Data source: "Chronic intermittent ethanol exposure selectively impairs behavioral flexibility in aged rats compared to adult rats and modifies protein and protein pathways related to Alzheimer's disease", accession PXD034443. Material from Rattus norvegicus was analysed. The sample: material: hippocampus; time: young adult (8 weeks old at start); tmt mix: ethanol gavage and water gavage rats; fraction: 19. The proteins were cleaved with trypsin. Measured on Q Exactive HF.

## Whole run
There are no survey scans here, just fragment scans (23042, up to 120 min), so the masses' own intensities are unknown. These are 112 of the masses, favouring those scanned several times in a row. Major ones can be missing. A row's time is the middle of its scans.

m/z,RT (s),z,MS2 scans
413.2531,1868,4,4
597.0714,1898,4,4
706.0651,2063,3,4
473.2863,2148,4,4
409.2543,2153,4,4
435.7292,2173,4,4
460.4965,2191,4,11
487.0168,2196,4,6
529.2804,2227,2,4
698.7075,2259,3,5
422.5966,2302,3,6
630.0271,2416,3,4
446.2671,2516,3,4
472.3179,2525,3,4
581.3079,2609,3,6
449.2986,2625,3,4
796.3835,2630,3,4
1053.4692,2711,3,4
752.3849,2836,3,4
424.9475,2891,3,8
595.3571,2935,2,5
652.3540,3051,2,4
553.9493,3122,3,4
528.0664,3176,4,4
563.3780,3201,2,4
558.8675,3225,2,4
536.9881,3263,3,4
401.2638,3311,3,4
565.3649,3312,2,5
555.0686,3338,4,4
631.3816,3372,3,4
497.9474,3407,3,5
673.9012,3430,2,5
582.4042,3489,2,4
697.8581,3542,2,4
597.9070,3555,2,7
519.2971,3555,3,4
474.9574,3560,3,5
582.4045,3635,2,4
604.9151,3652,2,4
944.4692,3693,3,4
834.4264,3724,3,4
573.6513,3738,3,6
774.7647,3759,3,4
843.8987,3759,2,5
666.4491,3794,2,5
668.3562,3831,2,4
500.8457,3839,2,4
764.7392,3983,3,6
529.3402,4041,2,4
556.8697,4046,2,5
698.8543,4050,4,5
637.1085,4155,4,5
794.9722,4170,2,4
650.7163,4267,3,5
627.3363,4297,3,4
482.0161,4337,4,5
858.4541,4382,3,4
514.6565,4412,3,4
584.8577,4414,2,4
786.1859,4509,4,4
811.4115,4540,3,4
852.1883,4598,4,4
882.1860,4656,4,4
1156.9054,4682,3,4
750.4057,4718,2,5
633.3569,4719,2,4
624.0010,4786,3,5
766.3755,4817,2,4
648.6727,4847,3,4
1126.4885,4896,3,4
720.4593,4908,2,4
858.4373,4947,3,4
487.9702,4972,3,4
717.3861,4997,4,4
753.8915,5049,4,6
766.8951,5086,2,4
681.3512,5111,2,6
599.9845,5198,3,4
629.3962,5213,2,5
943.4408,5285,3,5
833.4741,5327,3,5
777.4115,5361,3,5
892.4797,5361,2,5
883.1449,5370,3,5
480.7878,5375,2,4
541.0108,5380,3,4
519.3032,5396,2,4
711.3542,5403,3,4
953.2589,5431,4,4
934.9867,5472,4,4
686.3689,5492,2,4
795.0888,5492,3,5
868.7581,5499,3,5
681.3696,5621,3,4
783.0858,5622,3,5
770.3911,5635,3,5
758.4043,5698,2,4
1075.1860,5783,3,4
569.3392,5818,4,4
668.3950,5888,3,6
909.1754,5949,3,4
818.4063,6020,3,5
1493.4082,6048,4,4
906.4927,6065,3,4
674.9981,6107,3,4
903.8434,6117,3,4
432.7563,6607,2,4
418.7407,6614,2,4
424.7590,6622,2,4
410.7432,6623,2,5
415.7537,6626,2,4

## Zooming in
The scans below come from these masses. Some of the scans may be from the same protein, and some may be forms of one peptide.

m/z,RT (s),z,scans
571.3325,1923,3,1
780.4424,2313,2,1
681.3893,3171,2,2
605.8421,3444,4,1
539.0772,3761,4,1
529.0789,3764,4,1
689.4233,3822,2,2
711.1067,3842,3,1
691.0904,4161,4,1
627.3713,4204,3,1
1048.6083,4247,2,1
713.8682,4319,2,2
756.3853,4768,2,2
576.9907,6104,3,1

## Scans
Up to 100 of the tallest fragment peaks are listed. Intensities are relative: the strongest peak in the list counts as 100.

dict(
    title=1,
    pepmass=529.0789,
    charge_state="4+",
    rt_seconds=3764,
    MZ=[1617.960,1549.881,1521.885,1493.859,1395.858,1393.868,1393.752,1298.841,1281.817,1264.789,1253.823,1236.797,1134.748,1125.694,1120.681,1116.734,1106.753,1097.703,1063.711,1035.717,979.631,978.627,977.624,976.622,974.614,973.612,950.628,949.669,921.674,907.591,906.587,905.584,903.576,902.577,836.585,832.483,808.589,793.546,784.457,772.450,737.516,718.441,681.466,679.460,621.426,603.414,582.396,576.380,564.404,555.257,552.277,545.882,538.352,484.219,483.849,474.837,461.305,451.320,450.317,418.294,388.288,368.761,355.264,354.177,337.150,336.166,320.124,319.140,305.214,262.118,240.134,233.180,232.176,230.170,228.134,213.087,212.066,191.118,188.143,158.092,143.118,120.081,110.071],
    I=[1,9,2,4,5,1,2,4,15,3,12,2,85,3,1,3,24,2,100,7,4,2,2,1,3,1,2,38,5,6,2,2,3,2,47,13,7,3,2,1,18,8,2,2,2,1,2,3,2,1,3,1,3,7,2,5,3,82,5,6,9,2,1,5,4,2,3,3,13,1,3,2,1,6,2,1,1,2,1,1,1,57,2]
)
Rank 1: [TMTpro]-K[TMTpro]VINAFND[Dehydrated]GLK[TMTpro]
ID confidence: 90%
Close rivals: none close
Source protein: Hemoglobin subunit beta-1 (Hbb, P02091) (or a close relative)
Matched peaks:
ion	m/z
imm. F	120.081
internal ND[Dehydrated]	212.066
internal IN	228.134
internal FN	262.118
tag ion	305.214
y1	451.320
y2	564.404
y3-H2O	603.414
y3	621.426
y4	718.441
b1	737.516
a2	808.589
y5	832.483
b2	836.585
a3	921.674
b3	949.669
a4	1035.717
b4	1063.711
a5	1106.753
b5-H2O	1116.734
b5	1134.748
a6	1253.823
b6-NH3	1264.789
b6	1281.817
b7	1395.858

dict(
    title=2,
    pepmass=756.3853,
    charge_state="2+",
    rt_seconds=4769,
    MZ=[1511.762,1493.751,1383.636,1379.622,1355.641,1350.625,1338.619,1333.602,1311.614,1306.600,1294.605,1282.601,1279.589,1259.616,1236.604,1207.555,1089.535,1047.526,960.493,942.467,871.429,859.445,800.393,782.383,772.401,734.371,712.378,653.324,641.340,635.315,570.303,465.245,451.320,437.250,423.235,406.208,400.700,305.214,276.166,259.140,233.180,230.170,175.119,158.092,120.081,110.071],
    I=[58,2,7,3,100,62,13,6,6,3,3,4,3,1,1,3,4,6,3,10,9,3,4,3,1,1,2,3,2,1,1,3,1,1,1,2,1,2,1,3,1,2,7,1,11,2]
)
Rank 1: [TMTpro]-C[Carbamidomethyl]STFAAFFTR
ID confidence: 99%
Close rivals: none close
Source protein: Transketolase (Tkt, P50137)
Matched peaks:
ion	m/z
imm. F	120.081
y1-NH3	158.092
y1	175.119
y2-NH3	259.140
y2	276.166
tag ion	305.214
y3-NH3	406.208
y3	423.235
a1	437.250
b1	465.245
y4	570.303
b3-H2O	635.315
y5	641.340
b3	653.324
y6	712.378
a4	772.401
b4-H2O	782.383
b4	800.393
y7	859.445
b5	871.429
b6	942.467
y8	960.493
y9	1047.526
b7	1089.535
b8	1236.604
prec	1511.762

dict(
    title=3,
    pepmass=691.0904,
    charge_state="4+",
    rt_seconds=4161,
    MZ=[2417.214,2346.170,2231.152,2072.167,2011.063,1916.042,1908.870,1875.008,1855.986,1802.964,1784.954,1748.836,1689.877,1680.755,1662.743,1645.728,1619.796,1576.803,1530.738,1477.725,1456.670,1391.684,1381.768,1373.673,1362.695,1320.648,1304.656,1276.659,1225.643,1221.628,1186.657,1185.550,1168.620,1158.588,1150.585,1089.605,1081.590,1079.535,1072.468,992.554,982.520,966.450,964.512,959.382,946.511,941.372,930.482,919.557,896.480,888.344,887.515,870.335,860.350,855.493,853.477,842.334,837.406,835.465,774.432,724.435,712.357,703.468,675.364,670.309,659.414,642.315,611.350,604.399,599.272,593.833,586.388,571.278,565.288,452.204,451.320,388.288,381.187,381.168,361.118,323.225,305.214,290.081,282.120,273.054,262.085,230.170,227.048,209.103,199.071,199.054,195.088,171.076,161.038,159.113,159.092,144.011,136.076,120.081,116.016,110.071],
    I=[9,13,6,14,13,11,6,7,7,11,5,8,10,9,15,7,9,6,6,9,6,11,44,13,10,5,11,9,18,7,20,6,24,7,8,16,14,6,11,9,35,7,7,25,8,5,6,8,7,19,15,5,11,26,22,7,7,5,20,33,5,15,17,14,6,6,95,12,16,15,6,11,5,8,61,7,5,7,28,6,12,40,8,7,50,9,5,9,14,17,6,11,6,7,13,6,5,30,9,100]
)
Rank 1: C[Carbamidomethyl]EAFGWHAIIVDGHSVEELC[Carbamidomethyl]K[TMTpro]
ID confidence: 99%
Close rivals: none close
Source protein: Transketolase (Tkt, P50137)
Matched peaks:
ion	m/z
imm. H	110.071
imm. F	120.081
imm. W	159.092
internal GH	195.088
internal HA	209.103
a2	262.085
internal GHS	282.120
b2	290.081
tag ion	305.214
b3	361.118
internal GWH	381.168
internal GHSV	381.187
y1	451.320
internal GWHA	452.204
y2	611.350
y3	724.435
y4-H2O	835.465
y4	853.477
a7	860.350
b7-H2O	870.335
b7	888.344
b8-H2O	941.372
b8	959.382
y5-H2O	964.512
y5	982.520
b9	1072.468
y6	1081.590
y7	1168.620
b10	1185.550
y9	1362.695
b13	1456.670
y10	1477.725
y11	1576.803
b15-H2O	1662.743
b15	1680.755
y12	1689.877
y13-H2O	1784.954
y13	1802.964
y14-H2O	1855.986
b17	1908.870
y15	2011.063

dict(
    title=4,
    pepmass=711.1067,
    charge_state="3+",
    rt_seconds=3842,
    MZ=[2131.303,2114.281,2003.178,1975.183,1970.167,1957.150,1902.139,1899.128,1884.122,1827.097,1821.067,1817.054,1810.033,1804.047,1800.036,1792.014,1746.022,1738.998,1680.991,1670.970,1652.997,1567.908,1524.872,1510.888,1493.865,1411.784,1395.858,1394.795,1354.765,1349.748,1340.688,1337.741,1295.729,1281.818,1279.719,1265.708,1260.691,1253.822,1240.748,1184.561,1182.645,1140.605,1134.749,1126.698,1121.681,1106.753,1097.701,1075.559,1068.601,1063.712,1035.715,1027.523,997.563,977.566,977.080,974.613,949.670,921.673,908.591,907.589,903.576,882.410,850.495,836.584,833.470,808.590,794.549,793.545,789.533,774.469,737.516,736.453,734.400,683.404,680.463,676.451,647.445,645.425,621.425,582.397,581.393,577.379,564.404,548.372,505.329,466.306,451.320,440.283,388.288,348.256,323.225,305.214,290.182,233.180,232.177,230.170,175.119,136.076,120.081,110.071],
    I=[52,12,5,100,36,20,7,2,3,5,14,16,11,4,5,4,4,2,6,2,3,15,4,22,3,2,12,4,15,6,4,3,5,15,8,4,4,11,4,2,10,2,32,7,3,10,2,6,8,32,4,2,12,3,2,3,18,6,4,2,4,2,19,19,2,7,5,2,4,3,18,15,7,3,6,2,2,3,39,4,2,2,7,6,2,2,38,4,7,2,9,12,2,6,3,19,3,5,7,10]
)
Against scan 1, the neutral mass is about 18.01 Da heavier. The peaks in common include scan 1's b3, b4, b5, b6, b7, y1, y2 and y3. Moved by the same mass: scan 1's y4 to 736.453, y5 to 850.495.
Rank 1: [TMTpro]-K[TMTpro]VINAFNDGLK[TMTpro]
ID confidence: 99%
Close rivals: none close
Source protein: Hemoglobin subunit beta-1 (Hbb, P02091) (or a close relative)
Matched peaks:
ion	m/z
imm. F	120.081
tag ion	305.214
y1	451.320
y2	564.404
y3	621.425
y4	736.453
b1	737.516
a2	808.590
y5-NH3	833.470
b2	836.584
y5	850.495
a3	921.673
b3	949.670
y6	997.563
a4	1035.715
b4	1063.712
y7	1068.601
a5	1106.753
b5	1134.749
y8	1182.645
a6	1253.822
b6	1281.818
y9	1295.729
y10	1394.795
b7	1395.858
b8-NH3	1493.865
b8	1510.888
b9	1567.908
a10	1652.997
b10	1680.991
prec	2131.303

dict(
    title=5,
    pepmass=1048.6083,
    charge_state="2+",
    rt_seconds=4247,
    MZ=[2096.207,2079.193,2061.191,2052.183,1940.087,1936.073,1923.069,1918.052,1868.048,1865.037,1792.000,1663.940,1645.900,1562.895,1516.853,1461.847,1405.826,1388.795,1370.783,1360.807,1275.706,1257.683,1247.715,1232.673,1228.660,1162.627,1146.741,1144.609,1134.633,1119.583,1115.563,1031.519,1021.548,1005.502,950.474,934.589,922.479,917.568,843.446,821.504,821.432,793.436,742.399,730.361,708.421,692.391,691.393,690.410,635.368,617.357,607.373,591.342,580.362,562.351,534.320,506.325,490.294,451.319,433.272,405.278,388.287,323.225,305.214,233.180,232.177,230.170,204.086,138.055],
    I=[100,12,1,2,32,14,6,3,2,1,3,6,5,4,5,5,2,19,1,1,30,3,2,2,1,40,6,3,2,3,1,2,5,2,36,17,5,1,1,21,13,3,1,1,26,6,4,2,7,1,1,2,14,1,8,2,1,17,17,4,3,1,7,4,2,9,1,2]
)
Rank 1: [TMTpro]-QTTGEEVLLIQEK[TMTpro]
ID confidence: 99%
Close rivals: none close
Source protein: Microtubule-actin cross-linking factor 1 (Macf1, D3ZHV2)
Matched peaks:
ion	m/z
tag ion	305.214
a1	405.278
b1	433.272
y1	451.319
a2	506.325
b2	534.320
y2-H2O	562.351
y2	580.362
a3	607.373
b3-H2O	617.357
b3	635.368
y3-H2O	690.410
y3-NH3	691.393
b4	692.391
y3	708.421
a5	793.436
b5	821.432
y4	821.504
y5-NH3	917.568
a6	922.479
y5	934.589
b6	950.474
a8	1134.633
b8-H2O	1144.609
y7	1146.741
b8	1162.627
a9	1247.715
b9	1275.706
a10	1360.807
b10-H2O	1370.783
b10	1388.795
y10	1461.847
b11	1516.853
y11	1562.895
b12	1645.900
y12	1663.940
prec	2096.207

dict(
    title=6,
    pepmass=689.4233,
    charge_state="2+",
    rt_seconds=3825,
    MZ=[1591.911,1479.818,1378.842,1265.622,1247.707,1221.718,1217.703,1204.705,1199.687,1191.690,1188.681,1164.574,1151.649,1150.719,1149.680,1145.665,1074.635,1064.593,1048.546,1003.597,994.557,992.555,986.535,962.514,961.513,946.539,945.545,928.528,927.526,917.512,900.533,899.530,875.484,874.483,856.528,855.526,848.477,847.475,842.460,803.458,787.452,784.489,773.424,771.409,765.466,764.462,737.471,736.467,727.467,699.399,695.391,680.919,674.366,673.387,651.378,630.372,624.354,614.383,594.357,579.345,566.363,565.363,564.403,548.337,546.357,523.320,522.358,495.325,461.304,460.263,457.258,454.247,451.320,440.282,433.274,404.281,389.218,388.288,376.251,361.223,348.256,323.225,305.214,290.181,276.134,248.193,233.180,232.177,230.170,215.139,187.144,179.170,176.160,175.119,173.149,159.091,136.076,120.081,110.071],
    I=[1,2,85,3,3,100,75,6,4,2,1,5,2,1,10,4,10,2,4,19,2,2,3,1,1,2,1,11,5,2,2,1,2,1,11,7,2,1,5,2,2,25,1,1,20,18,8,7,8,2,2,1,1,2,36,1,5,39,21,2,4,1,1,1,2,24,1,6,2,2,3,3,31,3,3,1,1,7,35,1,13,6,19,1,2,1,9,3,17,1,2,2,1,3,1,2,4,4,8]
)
Rank 1: [TMTpro]-AFAGIYK[TMTpro]
ID confidence: 99%
Close rivals: none close
Source protein: Transketolase (Tkt, P50137)
Matched peaks:
ion	m/z
imm. F	120.081
imm. Y	136.076
internal FAG	276.134
tag ion	305.214
a1	348.256
b1	376.251
internal FAGI	389.218
y1	451.320
a2	495.325
b2	523.320
a3	566.363
b3	594.357
y2	614.383
b4	651.378
y3	727.467
a5	736.467
b5	764.462
y4	784.489
y5	855.526
a6	899.530
b6	927.526

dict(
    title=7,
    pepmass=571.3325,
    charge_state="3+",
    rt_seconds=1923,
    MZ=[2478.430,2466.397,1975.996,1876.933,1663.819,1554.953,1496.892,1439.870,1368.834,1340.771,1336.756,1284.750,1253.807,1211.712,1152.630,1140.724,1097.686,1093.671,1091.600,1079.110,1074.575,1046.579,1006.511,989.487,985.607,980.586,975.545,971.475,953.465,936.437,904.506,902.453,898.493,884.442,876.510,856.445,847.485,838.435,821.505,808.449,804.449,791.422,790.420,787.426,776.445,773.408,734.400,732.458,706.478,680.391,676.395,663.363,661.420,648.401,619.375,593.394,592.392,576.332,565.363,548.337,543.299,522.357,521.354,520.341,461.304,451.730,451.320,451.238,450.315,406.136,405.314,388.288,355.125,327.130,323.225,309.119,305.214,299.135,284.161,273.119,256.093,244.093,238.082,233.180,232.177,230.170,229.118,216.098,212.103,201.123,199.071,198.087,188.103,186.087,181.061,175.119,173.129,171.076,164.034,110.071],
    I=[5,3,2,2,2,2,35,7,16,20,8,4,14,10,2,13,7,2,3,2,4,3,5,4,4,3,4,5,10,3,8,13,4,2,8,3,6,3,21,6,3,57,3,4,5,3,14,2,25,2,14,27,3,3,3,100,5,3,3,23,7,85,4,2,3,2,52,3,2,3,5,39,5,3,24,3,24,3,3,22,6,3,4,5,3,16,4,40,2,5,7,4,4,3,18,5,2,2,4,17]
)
Rank 1: SQGADK[TMTpro]DLAAK[TMTpro]
ID confidence: 99%
Close rivals: none close
Source protein: Microtubule-actin cross-linking factor 1 (Macf1, D3ZHV2)
Matched peaks:
ion	m/z
internal QG	186.087
a2	188.103
b2-H2O	198.087
b2-NH3	199.071
internal DL-CO	201.123
b2	216.098
internal DL	229.118
internal GAD	244.093
b3-NH3	256.093
b3	273.119
tag ion	305.214
b4-NH3	327.130
y1	451.320
internal DK[TMTpro]-CO	520.341
y2	522.357
internal DK[TMTpro]	548.337
y3	593.394
internal ADK[TMTpro]	619.375
internal K[TMTpro]DL	661.420
internal DK[TMTpro]D	663.363
internal GADK[TMTpro]	676.395
y4	706.478
internal K[TMTpro]DLA	732.458
internal ADK[TMTpro]D	734.400
internal DK[TMTpro]DL	776.445
y5	821.505
b7-NH3	989.487
b7	1006.511
y6	1253.807
y7	1368.834
y8	1439.870
y9	1496.892

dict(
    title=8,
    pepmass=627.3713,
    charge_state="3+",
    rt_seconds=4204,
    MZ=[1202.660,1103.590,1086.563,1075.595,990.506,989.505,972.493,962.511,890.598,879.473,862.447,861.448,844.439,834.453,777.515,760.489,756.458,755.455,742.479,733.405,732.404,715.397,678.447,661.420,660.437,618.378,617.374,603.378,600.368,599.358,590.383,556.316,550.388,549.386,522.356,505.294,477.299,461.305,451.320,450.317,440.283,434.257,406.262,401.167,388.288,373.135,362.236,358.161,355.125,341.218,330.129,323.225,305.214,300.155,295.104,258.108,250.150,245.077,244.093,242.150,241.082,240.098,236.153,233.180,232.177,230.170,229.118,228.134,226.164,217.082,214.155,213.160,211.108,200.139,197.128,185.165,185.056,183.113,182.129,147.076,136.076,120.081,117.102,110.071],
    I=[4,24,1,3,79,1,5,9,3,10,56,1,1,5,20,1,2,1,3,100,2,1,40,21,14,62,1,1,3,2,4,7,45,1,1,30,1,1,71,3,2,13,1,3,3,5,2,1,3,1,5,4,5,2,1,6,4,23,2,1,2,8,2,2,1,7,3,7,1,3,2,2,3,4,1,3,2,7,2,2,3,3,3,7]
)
Rank 1: [TMTpro]-EALDEQLVQVK[TMTpro]
ID confidence: 99%
Close rivals: none close
Source protein: Janus kinase and microtubule-interacting protein 1 (Jakmip1, Q3SWS9)
Matched peaks:
ion	m/z
internal LV-CO	185.165
internal VQ-CO	200.139
internal LV	213.160
internal QL-CO	214.155
internal DE-CO	217.082
y1++	226.164
internal VQ	228.134
internal LD	229.118
internal EQ-H2O	240.098
internal QL	242.150
internal DE	245.077
internal EQ	258.108
internal ALD	300.155
tag ion	305.214
internal QLV	341.218
internal DEQ-H2O	355.125
internal LDE	358.161
internal DEQ	373.135
a1	406.262
b1	434.257
y1	451.320
a2	477.299
b2	505.294
y2	550.388
a3	590.383
b3-H2O	600.368
b3	618.378
y3-H2O	660.437
y3-NH3	661.420
y3	678.447
b4-H2O	715.397
b4	733.405
y4-NH3	760.489
y4	777.515
a5	834.453
b5-H2O	844.439
b5	862.447
y5	890.598
a6	962.511
b6-H2O	972.493
b6	990.506
a7	1075.595
b7-NH3	1086.563
b7	1103.590
b8	1202.660

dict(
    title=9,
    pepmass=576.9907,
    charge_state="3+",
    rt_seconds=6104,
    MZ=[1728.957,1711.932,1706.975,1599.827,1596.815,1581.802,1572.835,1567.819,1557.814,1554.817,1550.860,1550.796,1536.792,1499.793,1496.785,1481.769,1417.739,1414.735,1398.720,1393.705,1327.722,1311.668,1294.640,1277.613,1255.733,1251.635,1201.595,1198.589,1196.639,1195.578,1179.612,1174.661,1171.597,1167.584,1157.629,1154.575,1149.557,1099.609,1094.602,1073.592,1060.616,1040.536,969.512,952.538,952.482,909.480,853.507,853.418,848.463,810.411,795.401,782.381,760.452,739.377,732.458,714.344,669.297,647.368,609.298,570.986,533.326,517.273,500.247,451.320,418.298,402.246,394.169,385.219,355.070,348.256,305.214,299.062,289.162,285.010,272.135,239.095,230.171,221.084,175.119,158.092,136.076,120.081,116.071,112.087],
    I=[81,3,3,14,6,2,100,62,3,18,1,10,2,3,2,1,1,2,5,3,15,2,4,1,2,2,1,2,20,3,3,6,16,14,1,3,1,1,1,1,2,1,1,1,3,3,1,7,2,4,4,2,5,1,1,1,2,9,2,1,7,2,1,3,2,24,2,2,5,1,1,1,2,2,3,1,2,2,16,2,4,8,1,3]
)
Rank 1: unassigned

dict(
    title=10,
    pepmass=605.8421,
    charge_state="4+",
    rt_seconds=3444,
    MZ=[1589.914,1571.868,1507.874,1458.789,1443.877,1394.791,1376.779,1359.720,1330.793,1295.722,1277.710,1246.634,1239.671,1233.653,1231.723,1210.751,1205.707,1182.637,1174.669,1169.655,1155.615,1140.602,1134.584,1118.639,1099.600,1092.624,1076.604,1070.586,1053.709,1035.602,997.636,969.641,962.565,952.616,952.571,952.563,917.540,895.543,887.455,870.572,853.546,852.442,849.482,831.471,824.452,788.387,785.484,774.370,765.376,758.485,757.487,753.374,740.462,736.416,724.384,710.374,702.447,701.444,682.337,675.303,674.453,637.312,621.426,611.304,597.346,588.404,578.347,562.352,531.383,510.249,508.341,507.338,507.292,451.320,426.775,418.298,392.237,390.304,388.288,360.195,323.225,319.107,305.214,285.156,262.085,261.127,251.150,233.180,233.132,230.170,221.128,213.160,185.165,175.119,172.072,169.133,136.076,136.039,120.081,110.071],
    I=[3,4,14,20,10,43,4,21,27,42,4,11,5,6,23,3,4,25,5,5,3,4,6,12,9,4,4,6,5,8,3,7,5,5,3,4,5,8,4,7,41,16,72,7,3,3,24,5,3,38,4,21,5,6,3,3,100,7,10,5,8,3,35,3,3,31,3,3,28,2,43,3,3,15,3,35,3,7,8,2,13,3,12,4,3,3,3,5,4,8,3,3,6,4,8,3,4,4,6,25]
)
Rank 1: [TMTpro]-LLGNM[Oxidation]IVIMM[Dioxidation]GHHLGK[TMTpro]
ID confidence: 50%
Close rivals: [TMTpro]-LLGNM[Oxidation]IVIM[Dioxidation]MGHHLGK[TMTpro] 40%
Source protein: a variant or close relative of Hemoglobin subunit beta-1 (Hbb, P02091)
Matched peaks, taking the likeliest candidate:
ion	m/z
imm. H	110.071
internal GN	172.072
internal IV-CO	185.165
internal IV	213.160
internal M[Oxidation]I-CO	233.132
internal HL	251.150
internal M[Oxidation]I	261.127
internal NM[Oxidation]	262.085
internal LGN	285.156
tag ion	305.214
internal GNM[Oxidation]	319.107
internal M[Oxidation]IV	360.195
a1	390.304
b1	418.298
y1	451.320
y2	508.341
b2	531.383
b3	588.404
y3	621.426
a4	674.453
b4	702.447
y4	758.485
b5-CH4SO	785.484
b5-H2O	831.471
b5	849.482
y5	895.543
y6	952.563
b6	962.565
b7-CH4SO	997.636
y8	1246.634
y9	1359.720
y10	1458.789
y11	1571.868

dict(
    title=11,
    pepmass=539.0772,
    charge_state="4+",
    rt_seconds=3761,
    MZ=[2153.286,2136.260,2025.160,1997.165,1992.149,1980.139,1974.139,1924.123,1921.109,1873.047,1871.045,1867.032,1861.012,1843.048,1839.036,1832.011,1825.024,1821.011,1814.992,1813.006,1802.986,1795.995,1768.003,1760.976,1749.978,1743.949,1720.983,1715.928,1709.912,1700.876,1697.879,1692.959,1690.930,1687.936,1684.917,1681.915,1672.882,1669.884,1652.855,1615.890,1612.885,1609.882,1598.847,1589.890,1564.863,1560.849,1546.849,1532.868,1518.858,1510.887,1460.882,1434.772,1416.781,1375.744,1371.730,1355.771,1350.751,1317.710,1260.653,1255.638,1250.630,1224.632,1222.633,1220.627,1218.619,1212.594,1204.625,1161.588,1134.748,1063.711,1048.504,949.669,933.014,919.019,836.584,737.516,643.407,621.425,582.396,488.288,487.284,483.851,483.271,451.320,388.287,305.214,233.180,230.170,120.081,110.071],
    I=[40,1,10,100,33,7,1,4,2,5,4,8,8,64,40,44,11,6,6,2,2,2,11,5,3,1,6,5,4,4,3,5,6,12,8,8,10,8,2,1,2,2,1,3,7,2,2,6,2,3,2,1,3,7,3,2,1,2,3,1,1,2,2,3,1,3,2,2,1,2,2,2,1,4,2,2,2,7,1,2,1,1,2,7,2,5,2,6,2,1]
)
Rank 1: [TMTpro]-K[TMTpro]VINAFNDGLK[TMTpro], carrying a sodium ion in place of a proton (+21.982 Da) at an undetermined site
ID confidence: 40%
Close rivals: none close
Source protein: Hemoglobin subunit beta-1 (Hbb, P02091) (or a close relative), if the peptide is right
Matched peaks:
ion	m/z
imm. F	120.081
tag ion	305.214
y1	451.320
y3	621.425
b1	737.516
b2	836.584
b3	949.669
b4	1063.711
b5	1134.748
y8	1204.625
y9	1317.710
y10	1416.781
b8	1532.868
b9	1589.890
prec	2153.286

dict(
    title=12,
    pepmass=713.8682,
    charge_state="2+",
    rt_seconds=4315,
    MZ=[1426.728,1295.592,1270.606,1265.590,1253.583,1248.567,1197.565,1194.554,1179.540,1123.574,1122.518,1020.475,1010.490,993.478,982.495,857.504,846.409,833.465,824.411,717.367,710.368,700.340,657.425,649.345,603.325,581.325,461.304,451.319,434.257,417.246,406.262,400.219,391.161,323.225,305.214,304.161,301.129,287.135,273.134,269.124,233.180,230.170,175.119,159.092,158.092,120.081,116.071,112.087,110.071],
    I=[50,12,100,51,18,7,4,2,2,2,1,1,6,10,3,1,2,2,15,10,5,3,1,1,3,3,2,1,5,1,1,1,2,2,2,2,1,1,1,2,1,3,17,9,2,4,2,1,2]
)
Rank 1: [TMTpro]-EFENWLER
ID confidence: 99%
Close rivals: none close
Source protein: Microtubule-actin cross-linking factor 1 (Macf1, D3ZHV2)
Matched peaks:
ion	m/z
imm. R-NH3	112.087
imm. F	120.081
y1-NH3	158.092
imm. W	159.092
y1	175.119
y2-NH3	287.135
y2	304.161
tag ion	305.214
internal FEN	391.161
y3-NH3	400.219
a1	406.262
y3	417.246
b1	434.257
b2	581.325
y4	603.325
y5-NH3	700.340
b3	710.368
y5	717.367
b4	824.411
y6	846.409
a5	982.495
y7	993.478
b5	1010.490
b6	1123.574
prec	1426.728

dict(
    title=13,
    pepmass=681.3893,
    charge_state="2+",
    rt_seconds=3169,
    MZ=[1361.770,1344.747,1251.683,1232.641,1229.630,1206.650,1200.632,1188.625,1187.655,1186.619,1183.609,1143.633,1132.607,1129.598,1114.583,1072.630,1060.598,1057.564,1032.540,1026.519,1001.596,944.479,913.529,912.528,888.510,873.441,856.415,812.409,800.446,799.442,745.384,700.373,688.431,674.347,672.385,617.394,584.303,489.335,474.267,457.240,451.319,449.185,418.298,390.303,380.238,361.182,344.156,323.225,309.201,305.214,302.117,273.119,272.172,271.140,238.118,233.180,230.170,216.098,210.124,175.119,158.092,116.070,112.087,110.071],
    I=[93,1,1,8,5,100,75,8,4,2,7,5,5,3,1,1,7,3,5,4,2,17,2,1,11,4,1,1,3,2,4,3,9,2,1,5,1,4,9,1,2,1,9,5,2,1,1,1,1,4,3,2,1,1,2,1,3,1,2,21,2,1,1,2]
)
Rank 1: [TMTpro]-IAQAAELADR
ID confidence: 99%
Close rivals: none close
Source protein: Microtubule-actin cross-linking factor 1 (Macf1, D3ZHV2)
Matched peaks:
ion	m/z
imm. R-NH3	112.087
y1-NH3	158.092
y1	175.119
internal AQA	271.140
y2-NH3	273.119
tag ion	305.214
y3-NH3	344.156
y3	361.182
a1	390.303
b1	418.298
y4-NH3	457.240
y4	474.267
b2	489.335
b3	617.394
prec-H2O++	672.385
y6	674.347
b4	688.431
y7	745.384
y8-NH3	856.415
y8	873.441
b6	888.510
y9	944.479
b7	1001.596
b8	1072.630
b9	1187.655
prec	1361.770

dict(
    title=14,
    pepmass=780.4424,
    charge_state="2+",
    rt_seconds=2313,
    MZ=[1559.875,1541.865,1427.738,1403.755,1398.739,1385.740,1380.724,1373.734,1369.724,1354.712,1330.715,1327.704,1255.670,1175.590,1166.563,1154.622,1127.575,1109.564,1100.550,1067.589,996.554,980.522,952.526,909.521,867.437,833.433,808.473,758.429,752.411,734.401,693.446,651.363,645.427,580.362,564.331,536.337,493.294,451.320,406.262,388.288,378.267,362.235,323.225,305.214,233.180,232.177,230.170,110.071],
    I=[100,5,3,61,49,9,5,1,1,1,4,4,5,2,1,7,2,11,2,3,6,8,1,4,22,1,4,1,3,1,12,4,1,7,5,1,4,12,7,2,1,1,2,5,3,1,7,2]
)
Rank 1: [TMTpro]-TSASTDIEK[TMTpro]
ID confidence: 99%
Close rivals: none close
Source protein: Microtubule-actin cross-linking factor 1 (Macf1, D3ZHV2)
Matched peaks:
ion	m/z
tag ion	305.214
a1	378.267
b1	406.262
y1	451.320
b2	493.294
a3	536.337
b3	564.331
y2	580.362
b4	651.363
y3	693.446
b5-H2O	734.401
b5	752.411
y4	808.473
b6	867.437
y5	909.521
a7	952.526
b7	980.522
y6	996.554
y7	1067.589
b8	1109.564
y8	1154.622
prec	1559.875

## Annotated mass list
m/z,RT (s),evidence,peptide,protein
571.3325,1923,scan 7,SQGADK[TMTpro]DLAAK[TMTpro],Macf1
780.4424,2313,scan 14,[TMTpro]-TSASTDIEK[TMTpro],Macf1
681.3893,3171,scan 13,[TMTpro]-IAQAAELADR,Macf1
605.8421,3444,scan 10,[TMTpro]-LLGNM[Oxidation]IVIMM[Dioxidation]GHHLGK[TMTpro] (site uncertain),a variant or close relative of Hbb
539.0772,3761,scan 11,[TMTpro]-K[TMTpro]VINAFNDGLK[TMTpro] with a sodium ion in place of a proton (+21.982 Da) (unlocalised) (only a guess),"Hbb (or a close relative), if the peptide is right"
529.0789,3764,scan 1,[TMTpro]-K[TMTpro]VINAFND[Dehydrated]GLK[TMTpro],Hbb (or a close relative)
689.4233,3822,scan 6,[TMTpro]-AFAGIYK[TMTpro],Tkt
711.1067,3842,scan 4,[TMTpro]-K[TMTpro]VINAFNDGLK[TMTpro],Hbb (or a close relative)
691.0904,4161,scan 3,C[Carbamidomethyl]EAFGWHAIIVDGHSVEELC[Carbamidomethyl]K[TMTpro],Tkt
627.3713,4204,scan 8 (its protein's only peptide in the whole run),[TMTpro]-EALDEQLVQVK[TMTpro],Jakmip1 (rests on one peptide)
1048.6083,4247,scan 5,[TMTpro]-QTTGEEVLLIQEK[TMTpro],Macf1
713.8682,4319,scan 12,[TMTpro]-EFENWLER,Macf1
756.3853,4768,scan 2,[TMTpro]-C[Carbamidomethyl]STFAAFFTR,Tkt
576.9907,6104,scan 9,no label,-

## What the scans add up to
- Scans 1, 4 and 10: 2 peptides of Hemoglobin subunit beta-1 (Hbb, P02091) or of its close relatives. Scan 11 may belong here too.
- Scans 2, 3 and 6: 3 peptides of Transketolase (Tkt, P50137). These scans cover residues 168-174, 206-226 and 386-395 of its 623 residues.
- Scans 5, 7, 12, 13 and 14: 5 peptides of Microtubule-actin cross-linking factor 1 (Macf1, D3ZHV2). These scans cover residues 1454-1462, 1826-1833, 3344-3353, 3565-3577 and 4004-4014 of its 5430 residues.